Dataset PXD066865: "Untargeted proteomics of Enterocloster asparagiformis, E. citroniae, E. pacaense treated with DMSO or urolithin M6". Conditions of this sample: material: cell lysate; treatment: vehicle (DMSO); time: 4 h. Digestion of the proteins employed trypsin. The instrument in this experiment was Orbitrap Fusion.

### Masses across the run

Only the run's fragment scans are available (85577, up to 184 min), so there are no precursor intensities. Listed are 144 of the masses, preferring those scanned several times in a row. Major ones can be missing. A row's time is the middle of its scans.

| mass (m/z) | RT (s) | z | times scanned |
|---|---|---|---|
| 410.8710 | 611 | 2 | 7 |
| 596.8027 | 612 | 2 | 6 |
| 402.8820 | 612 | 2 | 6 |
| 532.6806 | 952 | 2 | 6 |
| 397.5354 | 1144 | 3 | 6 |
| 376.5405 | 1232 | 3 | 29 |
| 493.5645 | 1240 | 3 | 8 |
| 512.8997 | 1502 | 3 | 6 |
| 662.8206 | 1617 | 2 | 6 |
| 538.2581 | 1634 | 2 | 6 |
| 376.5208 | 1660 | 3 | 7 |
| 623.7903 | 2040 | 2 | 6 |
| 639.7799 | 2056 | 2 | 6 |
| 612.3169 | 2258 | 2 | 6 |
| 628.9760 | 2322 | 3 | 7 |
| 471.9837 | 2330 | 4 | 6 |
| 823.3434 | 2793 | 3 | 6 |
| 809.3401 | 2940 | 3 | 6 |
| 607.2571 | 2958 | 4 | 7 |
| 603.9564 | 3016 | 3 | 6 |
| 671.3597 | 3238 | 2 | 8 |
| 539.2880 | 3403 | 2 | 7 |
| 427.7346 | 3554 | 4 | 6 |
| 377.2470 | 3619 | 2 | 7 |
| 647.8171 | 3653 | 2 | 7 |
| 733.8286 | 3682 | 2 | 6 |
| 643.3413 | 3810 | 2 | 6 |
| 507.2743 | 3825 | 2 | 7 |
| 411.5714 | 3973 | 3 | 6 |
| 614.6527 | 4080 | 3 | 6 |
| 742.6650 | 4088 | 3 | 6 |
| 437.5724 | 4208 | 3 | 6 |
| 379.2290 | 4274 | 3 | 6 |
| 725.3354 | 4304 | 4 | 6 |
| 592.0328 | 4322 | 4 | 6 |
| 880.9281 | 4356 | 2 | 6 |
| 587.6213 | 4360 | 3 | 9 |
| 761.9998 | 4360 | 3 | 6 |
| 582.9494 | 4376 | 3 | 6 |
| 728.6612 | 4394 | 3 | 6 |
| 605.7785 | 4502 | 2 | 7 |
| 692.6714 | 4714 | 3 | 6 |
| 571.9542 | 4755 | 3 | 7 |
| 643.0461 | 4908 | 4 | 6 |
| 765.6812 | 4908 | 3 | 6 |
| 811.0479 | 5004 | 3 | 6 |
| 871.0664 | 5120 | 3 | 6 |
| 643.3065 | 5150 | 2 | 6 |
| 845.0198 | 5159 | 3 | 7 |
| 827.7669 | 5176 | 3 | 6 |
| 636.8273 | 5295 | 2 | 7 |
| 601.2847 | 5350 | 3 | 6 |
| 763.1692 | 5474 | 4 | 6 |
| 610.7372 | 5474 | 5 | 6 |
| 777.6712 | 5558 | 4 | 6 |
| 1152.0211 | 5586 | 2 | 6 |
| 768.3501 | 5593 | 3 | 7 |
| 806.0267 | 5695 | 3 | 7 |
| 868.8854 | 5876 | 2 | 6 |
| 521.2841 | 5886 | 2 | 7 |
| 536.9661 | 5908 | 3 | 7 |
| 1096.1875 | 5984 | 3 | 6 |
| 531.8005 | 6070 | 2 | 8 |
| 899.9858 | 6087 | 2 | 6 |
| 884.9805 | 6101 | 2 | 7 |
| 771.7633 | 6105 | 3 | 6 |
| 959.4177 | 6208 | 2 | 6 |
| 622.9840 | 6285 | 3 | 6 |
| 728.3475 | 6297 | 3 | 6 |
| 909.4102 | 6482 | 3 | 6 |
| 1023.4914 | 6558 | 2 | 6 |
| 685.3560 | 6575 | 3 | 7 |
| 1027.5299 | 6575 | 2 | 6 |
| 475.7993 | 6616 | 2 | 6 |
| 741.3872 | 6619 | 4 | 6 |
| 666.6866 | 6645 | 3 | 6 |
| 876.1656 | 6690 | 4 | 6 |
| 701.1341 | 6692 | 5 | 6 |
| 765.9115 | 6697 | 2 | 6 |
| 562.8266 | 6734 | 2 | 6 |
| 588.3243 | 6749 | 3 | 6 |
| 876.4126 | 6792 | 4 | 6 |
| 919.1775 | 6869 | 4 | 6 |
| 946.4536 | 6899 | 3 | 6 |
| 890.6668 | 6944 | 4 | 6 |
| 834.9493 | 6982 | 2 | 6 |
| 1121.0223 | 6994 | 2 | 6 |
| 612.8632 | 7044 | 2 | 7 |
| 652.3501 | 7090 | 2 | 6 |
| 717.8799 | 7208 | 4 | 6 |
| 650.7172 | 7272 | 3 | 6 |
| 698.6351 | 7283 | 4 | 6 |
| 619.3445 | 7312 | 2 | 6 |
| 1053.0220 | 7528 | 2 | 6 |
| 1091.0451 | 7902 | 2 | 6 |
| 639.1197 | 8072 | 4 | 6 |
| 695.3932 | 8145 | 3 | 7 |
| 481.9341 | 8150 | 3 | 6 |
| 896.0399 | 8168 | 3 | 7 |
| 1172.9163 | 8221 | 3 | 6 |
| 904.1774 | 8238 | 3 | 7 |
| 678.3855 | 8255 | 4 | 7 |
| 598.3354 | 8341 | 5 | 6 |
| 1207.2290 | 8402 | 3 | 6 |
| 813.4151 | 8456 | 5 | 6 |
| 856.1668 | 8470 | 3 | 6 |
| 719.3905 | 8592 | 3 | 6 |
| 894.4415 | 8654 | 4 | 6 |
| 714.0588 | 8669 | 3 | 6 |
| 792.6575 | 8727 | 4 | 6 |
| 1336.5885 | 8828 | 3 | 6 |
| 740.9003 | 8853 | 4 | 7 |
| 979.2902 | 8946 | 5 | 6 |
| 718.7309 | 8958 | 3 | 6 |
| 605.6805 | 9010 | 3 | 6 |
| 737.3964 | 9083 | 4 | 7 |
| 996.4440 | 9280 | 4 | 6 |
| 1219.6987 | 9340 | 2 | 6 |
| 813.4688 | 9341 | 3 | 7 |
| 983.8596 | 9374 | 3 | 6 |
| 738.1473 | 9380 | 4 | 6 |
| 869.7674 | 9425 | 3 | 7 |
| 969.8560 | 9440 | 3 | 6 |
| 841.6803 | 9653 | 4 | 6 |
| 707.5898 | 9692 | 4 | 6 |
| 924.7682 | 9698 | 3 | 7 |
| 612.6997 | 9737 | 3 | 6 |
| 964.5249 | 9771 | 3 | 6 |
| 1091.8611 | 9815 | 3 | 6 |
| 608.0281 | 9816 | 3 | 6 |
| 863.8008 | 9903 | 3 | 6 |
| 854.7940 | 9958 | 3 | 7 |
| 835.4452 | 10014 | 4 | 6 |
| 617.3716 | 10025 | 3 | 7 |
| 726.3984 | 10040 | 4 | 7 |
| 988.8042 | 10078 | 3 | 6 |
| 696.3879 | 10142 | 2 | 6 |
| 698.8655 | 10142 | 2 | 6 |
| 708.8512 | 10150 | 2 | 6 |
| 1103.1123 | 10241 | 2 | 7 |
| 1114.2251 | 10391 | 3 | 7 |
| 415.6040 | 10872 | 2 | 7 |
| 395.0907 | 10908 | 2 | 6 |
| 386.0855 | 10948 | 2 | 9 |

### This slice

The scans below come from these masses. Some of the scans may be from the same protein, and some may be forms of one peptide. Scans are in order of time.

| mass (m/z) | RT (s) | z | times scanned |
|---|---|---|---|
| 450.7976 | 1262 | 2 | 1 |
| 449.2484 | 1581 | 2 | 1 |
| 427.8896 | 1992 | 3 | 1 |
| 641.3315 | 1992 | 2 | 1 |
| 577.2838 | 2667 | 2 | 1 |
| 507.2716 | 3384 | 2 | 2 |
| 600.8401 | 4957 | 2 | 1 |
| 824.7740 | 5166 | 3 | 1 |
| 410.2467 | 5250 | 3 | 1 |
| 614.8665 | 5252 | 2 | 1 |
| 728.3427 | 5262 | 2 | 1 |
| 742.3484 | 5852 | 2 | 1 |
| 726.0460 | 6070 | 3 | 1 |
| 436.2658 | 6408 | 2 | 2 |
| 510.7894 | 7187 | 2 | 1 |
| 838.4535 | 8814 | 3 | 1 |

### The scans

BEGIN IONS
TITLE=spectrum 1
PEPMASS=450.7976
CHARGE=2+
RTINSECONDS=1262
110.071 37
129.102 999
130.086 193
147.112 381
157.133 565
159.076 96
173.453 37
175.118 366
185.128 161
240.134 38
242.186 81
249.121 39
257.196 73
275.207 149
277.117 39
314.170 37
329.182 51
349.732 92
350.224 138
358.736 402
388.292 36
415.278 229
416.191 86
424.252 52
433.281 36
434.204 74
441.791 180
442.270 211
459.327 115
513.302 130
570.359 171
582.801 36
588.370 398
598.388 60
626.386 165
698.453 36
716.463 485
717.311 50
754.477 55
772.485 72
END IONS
Top hit: ALKEAIKK (prob. 99%)
Protein: Xanthine dehydrogenase subunit XdhB (xdhB, A0ABV1D4J6, Enterocloster hominis)
Explained peaks: y1+ 147.112; y2+ 275.207; y3+ 388.292; y4+ 459.327; y5+ 588.370; y6+ 716.463; y6++ 358.736; y7++ 415.278; b2+ 185.128; b4+ 442.270; b5+ 513.302; b6+ 626.386; b7+ 754.477; y1-H2O+ 129.102; y1-NH3+ 130.086; y2-H2O+ 257.196; y5-H2O+ 570.359; y6-H2O+ 698.453; y6-H2O++ 349.732; y6-NH3++ 350.224; b4-H2O+ 424.252; a2+ 157.133; a6+ 598.388; parent-H2O++ 441.791; LK internal 242.186; EAI internal 314.170; KEA internal 329.182

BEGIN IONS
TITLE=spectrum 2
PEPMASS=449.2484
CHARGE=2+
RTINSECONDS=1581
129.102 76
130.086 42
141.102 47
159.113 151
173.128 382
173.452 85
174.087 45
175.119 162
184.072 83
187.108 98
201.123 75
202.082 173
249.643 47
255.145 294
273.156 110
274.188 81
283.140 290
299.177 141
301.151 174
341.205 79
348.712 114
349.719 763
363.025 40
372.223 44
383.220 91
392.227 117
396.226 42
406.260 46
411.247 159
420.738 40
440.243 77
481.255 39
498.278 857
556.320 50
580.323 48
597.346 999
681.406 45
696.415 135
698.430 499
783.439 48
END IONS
Top hit: GGSVVSHVR (prob. 99%)
Protein: Pyruvate ferredoxin oxidoreductase (ABID13_004025, A0A3E2VSI1, Enterocloster citroniae)
Explained peaks: y1+ 175.119; y2+ 274.188; y3+ 411.247; y4+ 498.278; y4++ 249.643; y5+ 597.346; y5++ 299.177; y6+ 696.415; y6++ 348.712; y7++ 392.227; y8++ 420.738; b3+ 202.082; b4+ 301.151; y4-NH3+ 481.255; y5-NH3+ 580.323; y7-H2O++ 383.220; b3-H2O+ 184.072; b4-H2O+ 283.140; a3+ 174.087; a4+ 273.156; parent-H2O++ 440.243; SV-CO internal 159.113; SV internal 187.108

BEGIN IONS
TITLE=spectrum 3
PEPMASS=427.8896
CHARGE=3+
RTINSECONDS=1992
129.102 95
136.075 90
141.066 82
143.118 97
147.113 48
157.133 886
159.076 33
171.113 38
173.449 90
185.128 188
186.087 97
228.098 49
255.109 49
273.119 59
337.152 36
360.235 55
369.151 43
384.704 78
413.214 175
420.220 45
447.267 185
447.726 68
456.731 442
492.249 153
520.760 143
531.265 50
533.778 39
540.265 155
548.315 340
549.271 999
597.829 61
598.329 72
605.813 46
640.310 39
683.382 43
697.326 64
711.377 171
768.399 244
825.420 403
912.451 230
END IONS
Top hit: ALGGASGGYTSGRK (prob. 99%)
Protein: Glycine C-acetyltransferase (kbl, C0D4F1, [Clostridium] asparagiforme)
Explained peaks: y1+ 147.113; y3+ 360.235; y4+ 447.267; y5+ 548.315; y6+ 711.377; y7+ 768.399; y7++ 384.704; y8+ 825.420; y8++ 413.214; y9+ 912.451; y9++ 456.731; y10++ 492.249; y11++ 520.760; y12++ 549.271; y13++ 605.813; b2+ 185.128; y1-H2O+ 129.102; y9-H2O++ 447.726; y12-H2O++ 540.265; a2+ 157.133; AS-H2O internal 141.066; LG-CO internal 143.118; AS internal 159.076; LG internal 171.113; GGA internal 186.087; GGAS internal 273.119; immonium Y 136.075

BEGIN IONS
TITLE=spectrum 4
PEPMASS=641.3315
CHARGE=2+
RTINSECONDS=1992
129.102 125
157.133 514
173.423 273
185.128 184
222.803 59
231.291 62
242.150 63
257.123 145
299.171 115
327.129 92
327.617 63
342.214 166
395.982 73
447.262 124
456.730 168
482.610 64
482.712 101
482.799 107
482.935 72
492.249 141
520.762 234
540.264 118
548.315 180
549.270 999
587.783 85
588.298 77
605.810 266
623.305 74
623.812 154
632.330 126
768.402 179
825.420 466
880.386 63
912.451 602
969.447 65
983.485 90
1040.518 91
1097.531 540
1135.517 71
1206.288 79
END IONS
The same neutral mass as scan 3, at another charge and at about the same time. Recurring here: that scan's y7+, y8+, y9+, y9++, y10++, y11++, y12++ and y13++.
Top hit: ALGGASGGYTSGRK (prob. 99%)
Protein: Glycine C-acetyltransferase (kbl, C0D4F1, [Clostridium] asparagiforme)
Explained peaks: y4+ 447.262; y5+ 548.315; y7+ 768.402; y8+ 825.420; y9+ 912.451; y9++ 456.730; y10+ 983.485; y10++ 492.249; y11+ 1040.518; y11++ 520.762; y12+ 1097.531; y12++ 549.270; y13++ 605.810; b2+ 185.128; b3+ 242.150; b4+ 299.171; y1-H2O+ 129.102; y12-H2O++ 540.264; a2+ 157.133; parent-H2O++ 632.330

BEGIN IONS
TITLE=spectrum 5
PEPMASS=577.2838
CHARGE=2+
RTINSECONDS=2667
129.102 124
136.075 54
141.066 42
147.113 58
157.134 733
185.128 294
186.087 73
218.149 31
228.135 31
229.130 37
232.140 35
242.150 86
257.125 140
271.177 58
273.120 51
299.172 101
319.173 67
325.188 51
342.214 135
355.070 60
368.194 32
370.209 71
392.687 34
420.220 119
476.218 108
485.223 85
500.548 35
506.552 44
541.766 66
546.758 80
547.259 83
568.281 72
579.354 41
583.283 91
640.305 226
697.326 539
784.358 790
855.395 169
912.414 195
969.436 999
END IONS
Compared with scan 3, this peptide measures about 128.09 Da lighter. Recurring here: scan 3's b2+. Moved by the same mass: that scan's y3+ to 232.140 (y2+ here), y4+ to 319.173 (y3+ here), y5+ to 420.220 (y4+ here), y6+ to 583.283 (y5+ here), y7+ to 640.305 (y6+ here).
Top hit: ALGGASGGYTSGR (prob. 99%)
Protein: Glycine C-acetyltransferase (kbl, C0D4F1, [Clostridium] asparagiforme)
Explained peaks: y2+ 232.140; y3+ 319.173; y4+ 420.220; y5+ 583.283; y6+ 640.305; y7+ 697.326; y8+ 784.358; y8++ 392.687; y9+ 855.395; y10+ 912.414; y11+ 969.436; y11++ 485.223; y12++ 541.766; b2+ 185.128; b3+ 242.150; b4+ 299.172; b5+ 370.209; y11-H2O++ 476.218; a2+ 157.134; a4+ 271.177; a5+ 342.214; parent-H2O++ 568.281; GGA internal 186.087; LGG internal 228.135; GGAS internal 273.120; immonium Y 136.075

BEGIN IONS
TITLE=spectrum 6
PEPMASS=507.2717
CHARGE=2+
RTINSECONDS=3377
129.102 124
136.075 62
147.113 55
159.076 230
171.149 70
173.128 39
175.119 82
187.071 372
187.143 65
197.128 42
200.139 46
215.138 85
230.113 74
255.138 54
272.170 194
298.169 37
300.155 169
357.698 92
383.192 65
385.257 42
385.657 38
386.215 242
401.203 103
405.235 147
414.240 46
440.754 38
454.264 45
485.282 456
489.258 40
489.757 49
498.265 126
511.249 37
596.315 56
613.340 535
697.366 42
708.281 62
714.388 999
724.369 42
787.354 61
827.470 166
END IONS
Top hit: DALTQVNPR (prob. 99%)
Protein: Xanthine dehydrogenase subunit XdhB (xdhB, A0ABV1D4J6, Enterocloster hominis)
Explained peaks: y1+ 175.119; y2+ 272.170; y3+ 386.215; y4+ 485.282; y5+ 613.340; y6+ 714.388; y6++ 357.698; y7+ 827.470; y7++ 414.240; b2+ 187.071; b3+ 300.155; b4+ 401.203; y5-NH3+ 596.315; y6-NH3+ 697.366; y7-H2O++ 405.235; y8-H2O++ 440.754; b4-H2O+ 383.192; b5-H2O+ 511.249; a2+ 159.076; parent-H2O++ 498.265; LT-CO internal 187.143; LT-H2O internal 197.128; LT internal 215.138; TQ internal 230.113

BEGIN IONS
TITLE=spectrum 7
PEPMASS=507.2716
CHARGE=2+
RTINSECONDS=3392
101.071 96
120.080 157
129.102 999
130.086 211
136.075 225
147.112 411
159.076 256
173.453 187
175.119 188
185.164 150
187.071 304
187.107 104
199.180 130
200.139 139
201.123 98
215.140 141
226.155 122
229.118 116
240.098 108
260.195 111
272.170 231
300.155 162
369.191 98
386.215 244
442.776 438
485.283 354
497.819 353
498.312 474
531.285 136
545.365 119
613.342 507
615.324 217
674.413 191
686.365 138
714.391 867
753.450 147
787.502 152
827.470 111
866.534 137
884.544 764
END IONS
The same precursor as scan 6 and at about the same time. Recurring here: that scan's b3+, y1+, y2+, y3+, y4+, y5+, y6+ and y7+.
Top hit: DALTQVNPR (prob. 99%)
Protein: Xanthine dehydrogenase subunit XdhB (xdhB, A0ABV1D4J6, Enterocloster hominis)
Explained peaks: y1+ 175.119; y2+ 272.170; y3+ 386.215; y4+ 485.283; y5+ 613.342; y6+ 714.391; y7+ 827.470; b2+ 187.071; b3+ 300.155; y3-NH3+ 369.191; a2+ 159.076; immonium Q 101.071

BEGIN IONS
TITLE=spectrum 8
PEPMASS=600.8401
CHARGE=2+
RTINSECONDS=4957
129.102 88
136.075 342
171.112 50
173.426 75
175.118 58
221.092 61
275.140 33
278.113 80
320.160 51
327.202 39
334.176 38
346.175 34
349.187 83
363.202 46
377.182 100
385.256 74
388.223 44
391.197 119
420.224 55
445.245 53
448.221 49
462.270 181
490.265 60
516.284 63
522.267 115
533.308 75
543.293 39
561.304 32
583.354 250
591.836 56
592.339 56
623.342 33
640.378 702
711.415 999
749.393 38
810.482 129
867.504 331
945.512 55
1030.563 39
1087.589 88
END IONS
Top hit: LGYGVAGPTPLR (prob. 99%)
Protein: Xanthine dehydrogenase subunit XdhB (xdhB, A0ABV1D4J6, Enterocloster hominis)
Explained peaks: y1+ 175.118; y3+ 385.256; y5+ 583.354; y6+ 640.378; y7+ 711.415; y8+ 810.482; y9+ 867.504; y10+ 1030.563; y11+ 1087.589; b2+ 171.112; b3+ 334.176; b4+ 391.197; b5+ 490.265; b6+ 561.304; b6-H2O+ 543.293; a4+ 363.202; a5+ 462.270; a6+ 533.308; parent-H2O++ 591.836; GY internal 221.092; GYG internal 278.113; YGV internal 320.160; GYGV internal 377.182; immonium Y 136.075; parent-H2O++ iso1 592.339

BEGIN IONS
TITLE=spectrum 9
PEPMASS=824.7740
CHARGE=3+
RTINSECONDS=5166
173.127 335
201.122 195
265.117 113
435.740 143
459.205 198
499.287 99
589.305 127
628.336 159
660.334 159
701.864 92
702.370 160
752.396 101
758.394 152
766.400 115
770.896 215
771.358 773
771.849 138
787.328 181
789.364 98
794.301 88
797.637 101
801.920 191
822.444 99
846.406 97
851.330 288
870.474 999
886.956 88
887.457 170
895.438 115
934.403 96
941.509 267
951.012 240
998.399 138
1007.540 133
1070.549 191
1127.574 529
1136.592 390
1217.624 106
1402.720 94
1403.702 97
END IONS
Top hit: TVEEIKEAGLFKGEAPIASAQGAR (prob. 99%)
Protein: Glycine C-acetyltransferase (kbl, C0D4F1, [Clostridium] asparagiforme)
Explained peaks: y6+ 589.305; y7+ 660.334; y9+ 870.474; y9++ 435.740; y10+ 941.509; y11+ 1070.549; y12+ 1127.574; y13++ 628.336; y14+ 1402.720; y14++ 701.864; y17++ 822.444; y18++ 886.956; y19++ 951.012; y20++ 1007.540; y22++ 1136.592; b2+ 201.122; b4+ 459.205; b11+ 1217.624; b14++ 766.400; b15++ 801.920; a2+ 173.127; y18++ iso1 887.457

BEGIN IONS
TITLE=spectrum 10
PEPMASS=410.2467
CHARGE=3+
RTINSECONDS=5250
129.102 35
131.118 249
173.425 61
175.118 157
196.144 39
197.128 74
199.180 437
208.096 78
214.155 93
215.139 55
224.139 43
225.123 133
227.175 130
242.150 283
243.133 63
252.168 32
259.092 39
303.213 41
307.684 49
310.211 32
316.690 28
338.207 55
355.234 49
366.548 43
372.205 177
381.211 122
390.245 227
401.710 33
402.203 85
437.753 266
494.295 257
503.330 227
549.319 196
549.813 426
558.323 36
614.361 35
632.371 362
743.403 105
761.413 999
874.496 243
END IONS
Top hit: LQLIEELSKR (prob. 99%)
Protein: Xanthine dehydrogenase subunit XdhB (xdhB, A0ABV1D4J6, Enterocloster hominis)
Explained peaks: y1+ 175.118; y2+ 303.213; y3+ 390.245; y4+ 503.330; y4++ 252.168; y5+ 632.371; y5++ 316.690; y6+ 761.413; y6++ 381.211; y7+ 874.496; y7++ 437.753; y8++ 494.295; y9++ 558.323; b2+ 242.150; b3+ 355.234; y5-H2O+ 614.361; y5-H2O++ 307.684; y6-H2O+ 743.403; y6-H2O++ 372.205; y9-H2O++ 549.319; y9-NH3++ 549.813; b2-H2O+ 224.139; b2-NH3+ 225.123; b3-NH3+ 338.207; a2+ 214.155; LI-CO internal 199.180; IE-CO internal 215.139; LI internal 227.175; IE internal 243.133; EE internal 259.092

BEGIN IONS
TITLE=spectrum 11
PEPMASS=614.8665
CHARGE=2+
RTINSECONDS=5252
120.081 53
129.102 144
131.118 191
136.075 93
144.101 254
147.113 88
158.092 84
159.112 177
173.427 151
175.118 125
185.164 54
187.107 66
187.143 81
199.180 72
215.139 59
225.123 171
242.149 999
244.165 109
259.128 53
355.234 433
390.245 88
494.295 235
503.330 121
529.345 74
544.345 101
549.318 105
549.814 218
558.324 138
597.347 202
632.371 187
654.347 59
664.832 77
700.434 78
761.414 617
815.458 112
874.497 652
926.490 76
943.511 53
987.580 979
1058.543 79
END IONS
The same neutral mass as scan 10, at another charge and at about the same time. Shared peaks include that scan's y1+, y3+, y4+, y5+, y6+, y7+, y8++ and y9++.
Top hit: LQLIEELSKR (prob. 99%)
Protein: Xanthine dehydrogenase subunit XdhB (xdhB, A0ABV1D4J6, Enterocloster hominis)
Explained peaks: y1+ 175.118; y3+ 390.245; y4+ 503.330; y5+ 632.371; y6+ 761.414; y7+ 874.497; y8+ 987.580; y8++ 494.295; y9++ 558.324; b2+ 242.149; b3+ 355.234; y1-NH3+ 158.092; y9-H2O++ 549.318; y9-NH3++ 549.814; b2-NH3+ 225.123

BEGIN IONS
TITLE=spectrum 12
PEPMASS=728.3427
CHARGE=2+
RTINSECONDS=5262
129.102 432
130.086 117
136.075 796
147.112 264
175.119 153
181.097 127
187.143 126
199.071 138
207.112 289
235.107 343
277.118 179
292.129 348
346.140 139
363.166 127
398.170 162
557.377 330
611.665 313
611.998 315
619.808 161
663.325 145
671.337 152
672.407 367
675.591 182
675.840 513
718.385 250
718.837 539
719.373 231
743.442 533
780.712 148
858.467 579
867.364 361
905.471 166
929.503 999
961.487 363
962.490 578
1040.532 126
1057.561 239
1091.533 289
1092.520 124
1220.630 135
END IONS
Top hit: ESFEGWTGHYIK as its M+2 isotope (prob. 80%)
Protein: Xanthine dehydrogenase subunit XdhB (xdhB, A0ABV1D4J6, Enterocloster hominis), if the peptide is right
Explained peaks: y1+ 147.112; y6+ 718.385; y8+ 961.487; y1-H2O+ 129.102; y1-NH3+ 130.086; b2-H2O+ 199.071; b3-H2O+ 346.140; parent-NH3++ 718.837; immonium Y 136.075; y8+ iso1 962.490

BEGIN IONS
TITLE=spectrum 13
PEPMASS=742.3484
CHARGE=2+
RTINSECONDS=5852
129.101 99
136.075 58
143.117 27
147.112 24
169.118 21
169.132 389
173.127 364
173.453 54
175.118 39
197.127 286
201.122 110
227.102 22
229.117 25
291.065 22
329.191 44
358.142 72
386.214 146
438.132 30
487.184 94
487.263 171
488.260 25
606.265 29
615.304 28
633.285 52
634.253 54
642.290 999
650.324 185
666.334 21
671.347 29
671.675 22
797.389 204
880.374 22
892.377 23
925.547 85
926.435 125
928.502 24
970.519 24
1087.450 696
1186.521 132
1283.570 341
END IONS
Top hit: TVPVC[+58.0055]EFYTGPGR (prob. 90%)
Protein: Xanthine dehydrogenase subunit XdhB (xdhB, A0ABV1D4J6, Enterocloster hominis)
Explained peaks: y1+ 175.118; y3+ 329.191; y4+ 386.214; y5+ 487.263; y6+ 650.324; y7+ 797.389; y8+ 926.435; y9+ 1087.450; y10+ 1186.521; y11+ 1283.570; y11++ 642.290; b2+ 201.122; y11-H2O++ 633.285; a2+ 173.127; VP-CO internal 169.132; VP internal 197.127; C[+58.0055]E internal 291.065; PVC[+58.0055] internal 358.142; C[+58.0055]EF internal 438.132; PVC[+58.0055]E internal 487.184; PVC[+58.0055]EF internal 634.253; immonium Y 136.075

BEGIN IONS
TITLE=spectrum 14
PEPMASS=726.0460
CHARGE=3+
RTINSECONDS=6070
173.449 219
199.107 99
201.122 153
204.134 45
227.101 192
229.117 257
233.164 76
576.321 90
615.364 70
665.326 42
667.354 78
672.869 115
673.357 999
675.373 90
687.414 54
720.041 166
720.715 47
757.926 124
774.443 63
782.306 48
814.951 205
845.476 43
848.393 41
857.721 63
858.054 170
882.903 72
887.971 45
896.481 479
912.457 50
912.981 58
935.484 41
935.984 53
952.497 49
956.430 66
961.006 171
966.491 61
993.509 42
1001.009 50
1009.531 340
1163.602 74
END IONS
Top hit: GTPEYNGVEGRVDIITGTLGK (prob. 90%)
Protein: Glycine C-acetyltransferase (kbl, C0D4F1, [Clostridium] asparagiforme)
Explained peaks: y2+ 204.134; y12++ 615.364; y15++ 757.926; y16++ 814.951; y17++ 896.481; y18++ 961.006; y19++ 1009.531; y19+++ 673.357; y4-NH3++ 201.122; y17-NH3++ 887.971; y18-NH3++ 952.497; y19-NH3++ 1001.009; parent-H2O+++ 720.041

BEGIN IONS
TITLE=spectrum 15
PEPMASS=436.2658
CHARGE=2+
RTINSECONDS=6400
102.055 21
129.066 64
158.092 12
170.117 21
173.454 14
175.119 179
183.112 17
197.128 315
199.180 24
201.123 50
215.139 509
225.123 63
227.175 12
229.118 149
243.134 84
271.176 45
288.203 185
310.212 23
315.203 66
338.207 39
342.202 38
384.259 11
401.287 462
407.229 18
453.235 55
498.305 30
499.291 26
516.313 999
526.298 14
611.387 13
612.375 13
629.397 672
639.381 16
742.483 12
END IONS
Top hit: EIIDLLR (prob. 98%)
Protein: Glycine C-acetyltransferase (kbl, C0D4F1, [Clostridium] asparagiforme)
Explained peaks: y1+ 175.119; y2+ 288.203; y3+ 401.287; y4+ 516.313; y5+ 629.397; y5++ 315.203; y6+ 742.483; b2+ 243.134; y1-NH3+ 158.092; y2-NH3+ 271.176; y3-NH3+ 384.259; y4-H2O+ 498.305; y4-NH3+ 499.291; y5-H2O+ 611.387; y5-NH3+ 612.375; b2-H2O+ 225.123; b3-H2O+ 338.207; b4-H2O+ 453.235; a1+ 102.055; a2+ 215.139; II-CO internal 199.180; ID-CO internal 201.123; II internal 227.175; ID internal 229.118; IID internal 342.202

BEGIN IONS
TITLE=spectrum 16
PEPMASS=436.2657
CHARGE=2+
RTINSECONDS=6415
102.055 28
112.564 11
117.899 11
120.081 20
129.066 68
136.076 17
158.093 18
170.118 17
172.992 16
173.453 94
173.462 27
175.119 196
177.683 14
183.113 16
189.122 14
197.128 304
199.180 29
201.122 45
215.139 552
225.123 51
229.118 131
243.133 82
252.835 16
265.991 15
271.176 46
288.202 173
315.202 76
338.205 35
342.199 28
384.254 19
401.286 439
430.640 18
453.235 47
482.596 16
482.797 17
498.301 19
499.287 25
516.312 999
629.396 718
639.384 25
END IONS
The same precursor as scan 15 and at about the same time. Shared peaks include scan 15's b2+, y1+, y2+, y3+, y4+, y5+ and y5++.
Top hit: EIIDLLR (prob. 98%)
Protein: Glycine C-acetyltransferase (kbl, C0D4F1, [Clostridium] asparagiforme)
Explained peaks: y1+ 175.119; y2+ 288.202; y3+ 401.286; y4+ 516.312; y5+ 629.396; y5++ 315.202; b2+ 243.133; y1-NH3+ 158.093; y2-NH3+ 271.176; y4-H2O+ 498.301; y4-NH3+ 499.287; b2-H2O+ 225.123; b3-H2O+ 338.205; b4-H2O+ 453.235; a1+ 102.055; a2+ 215.139; ID-CO internal 201.122; ID internal 229.118; IID internal 342.199

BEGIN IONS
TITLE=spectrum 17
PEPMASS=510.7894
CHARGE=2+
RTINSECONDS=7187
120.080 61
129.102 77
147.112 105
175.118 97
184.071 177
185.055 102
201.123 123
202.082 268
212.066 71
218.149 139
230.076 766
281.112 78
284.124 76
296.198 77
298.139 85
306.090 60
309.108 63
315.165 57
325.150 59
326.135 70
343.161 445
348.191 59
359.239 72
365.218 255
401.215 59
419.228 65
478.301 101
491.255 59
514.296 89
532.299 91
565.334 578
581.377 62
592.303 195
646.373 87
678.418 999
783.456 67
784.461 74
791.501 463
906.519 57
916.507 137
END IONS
Top hit: NDILSIFAK (prob. 99%)
Protein: Glycine C-acetyltransferase (kbl, C0D4F1, [Clostridium] asparagiforme)
Explained peaks: y1+ 147.112; y2+ 218.149; y3+ 365.218; y4+ 478.301; y5+ 565.334; y6+ 678.418; y7+ 791.501; b2+ 230.076; b3+ 343.161; y1-H2O+ 129.102; y2-NH3+ 201.123; y3-NH3+ 348.191; b2-H2O+ 212.066; b3-H2O+ 325.150; b3-NH3+ 326.135; a2+ 202.082; a3+ 315.165; SIFA internal 419.228; immonium F 120.080

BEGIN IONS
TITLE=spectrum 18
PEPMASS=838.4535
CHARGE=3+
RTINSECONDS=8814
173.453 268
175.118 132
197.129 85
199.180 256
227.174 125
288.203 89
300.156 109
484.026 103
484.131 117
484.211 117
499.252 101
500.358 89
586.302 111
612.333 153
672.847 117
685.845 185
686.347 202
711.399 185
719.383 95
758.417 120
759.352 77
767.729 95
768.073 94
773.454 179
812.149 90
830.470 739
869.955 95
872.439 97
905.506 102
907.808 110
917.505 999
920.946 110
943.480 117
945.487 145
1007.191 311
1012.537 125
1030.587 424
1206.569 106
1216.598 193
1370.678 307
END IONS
Top hit: DAIQALVKDTDAEIISGGTDVLIR (prob. 99%)
Protein: Xanthine dehydrogenase subunit XdhB (xdhB, A0ABV1D4J6, Enterocloster hominis)
Explained peaks: y1+ 175.118; y2+ 288.203; y4+ 500.358; y7+ 773.454; y8+ 830.470; y9+ 917.505; y10+ 1030.587; b3+ 300.156; b5+ 499.252; b6+ 612.333; b7+ 711.399; b13+ 1370.678; b13++ 685.845; II-CO internal 199.180; II internal 227.174; b13++ iso1 686.347

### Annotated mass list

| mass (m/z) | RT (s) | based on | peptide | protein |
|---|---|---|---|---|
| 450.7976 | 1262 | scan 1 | ALKEAIKK | xdhB |
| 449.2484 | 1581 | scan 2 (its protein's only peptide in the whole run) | GGSVVSHVR | Pyruvate ferredoxin oxidoreductase (A0A3E2VSI1) (rests on one peptide) |
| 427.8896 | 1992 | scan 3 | ALGGASGGYTSGRK | kbl |
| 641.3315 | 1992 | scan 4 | ALGGASGGYTSGRK | kbl |
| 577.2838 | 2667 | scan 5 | ALGGASGGYTSGR | kbl |
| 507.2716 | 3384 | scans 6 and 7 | DALTQVNPR | xdhB |
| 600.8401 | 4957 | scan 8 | LGYGVAGPTPLR | xdhB |
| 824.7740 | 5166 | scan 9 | TVEEIKEAGLFKGEAPIASAQGAR | kbl |
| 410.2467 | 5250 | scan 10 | LQLIEELSKR | xdhB |
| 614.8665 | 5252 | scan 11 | LQLIEELSKR | xdhB |
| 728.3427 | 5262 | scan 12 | ESFEGWTGHYIK as its M+2 isotope (uncertain) | xdhB, if the peptide is right |
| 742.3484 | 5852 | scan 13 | TVPVC[+58.0055]EFYTGPGR | xdhB |
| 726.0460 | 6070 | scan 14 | GTPEYNGVEGRVDIITGTLGK | kbl |
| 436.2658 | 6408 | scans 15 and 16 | EIIDLLR | kbl |
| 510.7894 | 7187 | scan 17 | NDILSIFAK | kbl |
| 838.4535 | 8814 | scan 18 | DAIQALVKDTDAEIISGGTDVLIR | xdhB |

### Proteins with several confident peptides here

- Scans 1, 6, 7, 8, 10, 11, 13 and 18: 6 peptides of Xanthine dehydrogenase subunit XdhB (xdhB, A0ABV1D4J6, Enterocloster hominis). These scans cover residues 15-38, 145-157, 217-228, 253-261 and 272-289 of its 296 residues. Scan 12 may belong here too.
- Scans 3, 4, 5, 9, 14, 15, 16 and 17: 6 peptides of Glycine C-acetyltransferase (kbl, C0D4F1, [Clostridium] asparagiforme). These scans cover residues 5-37 and 226-267 of its 343 residues.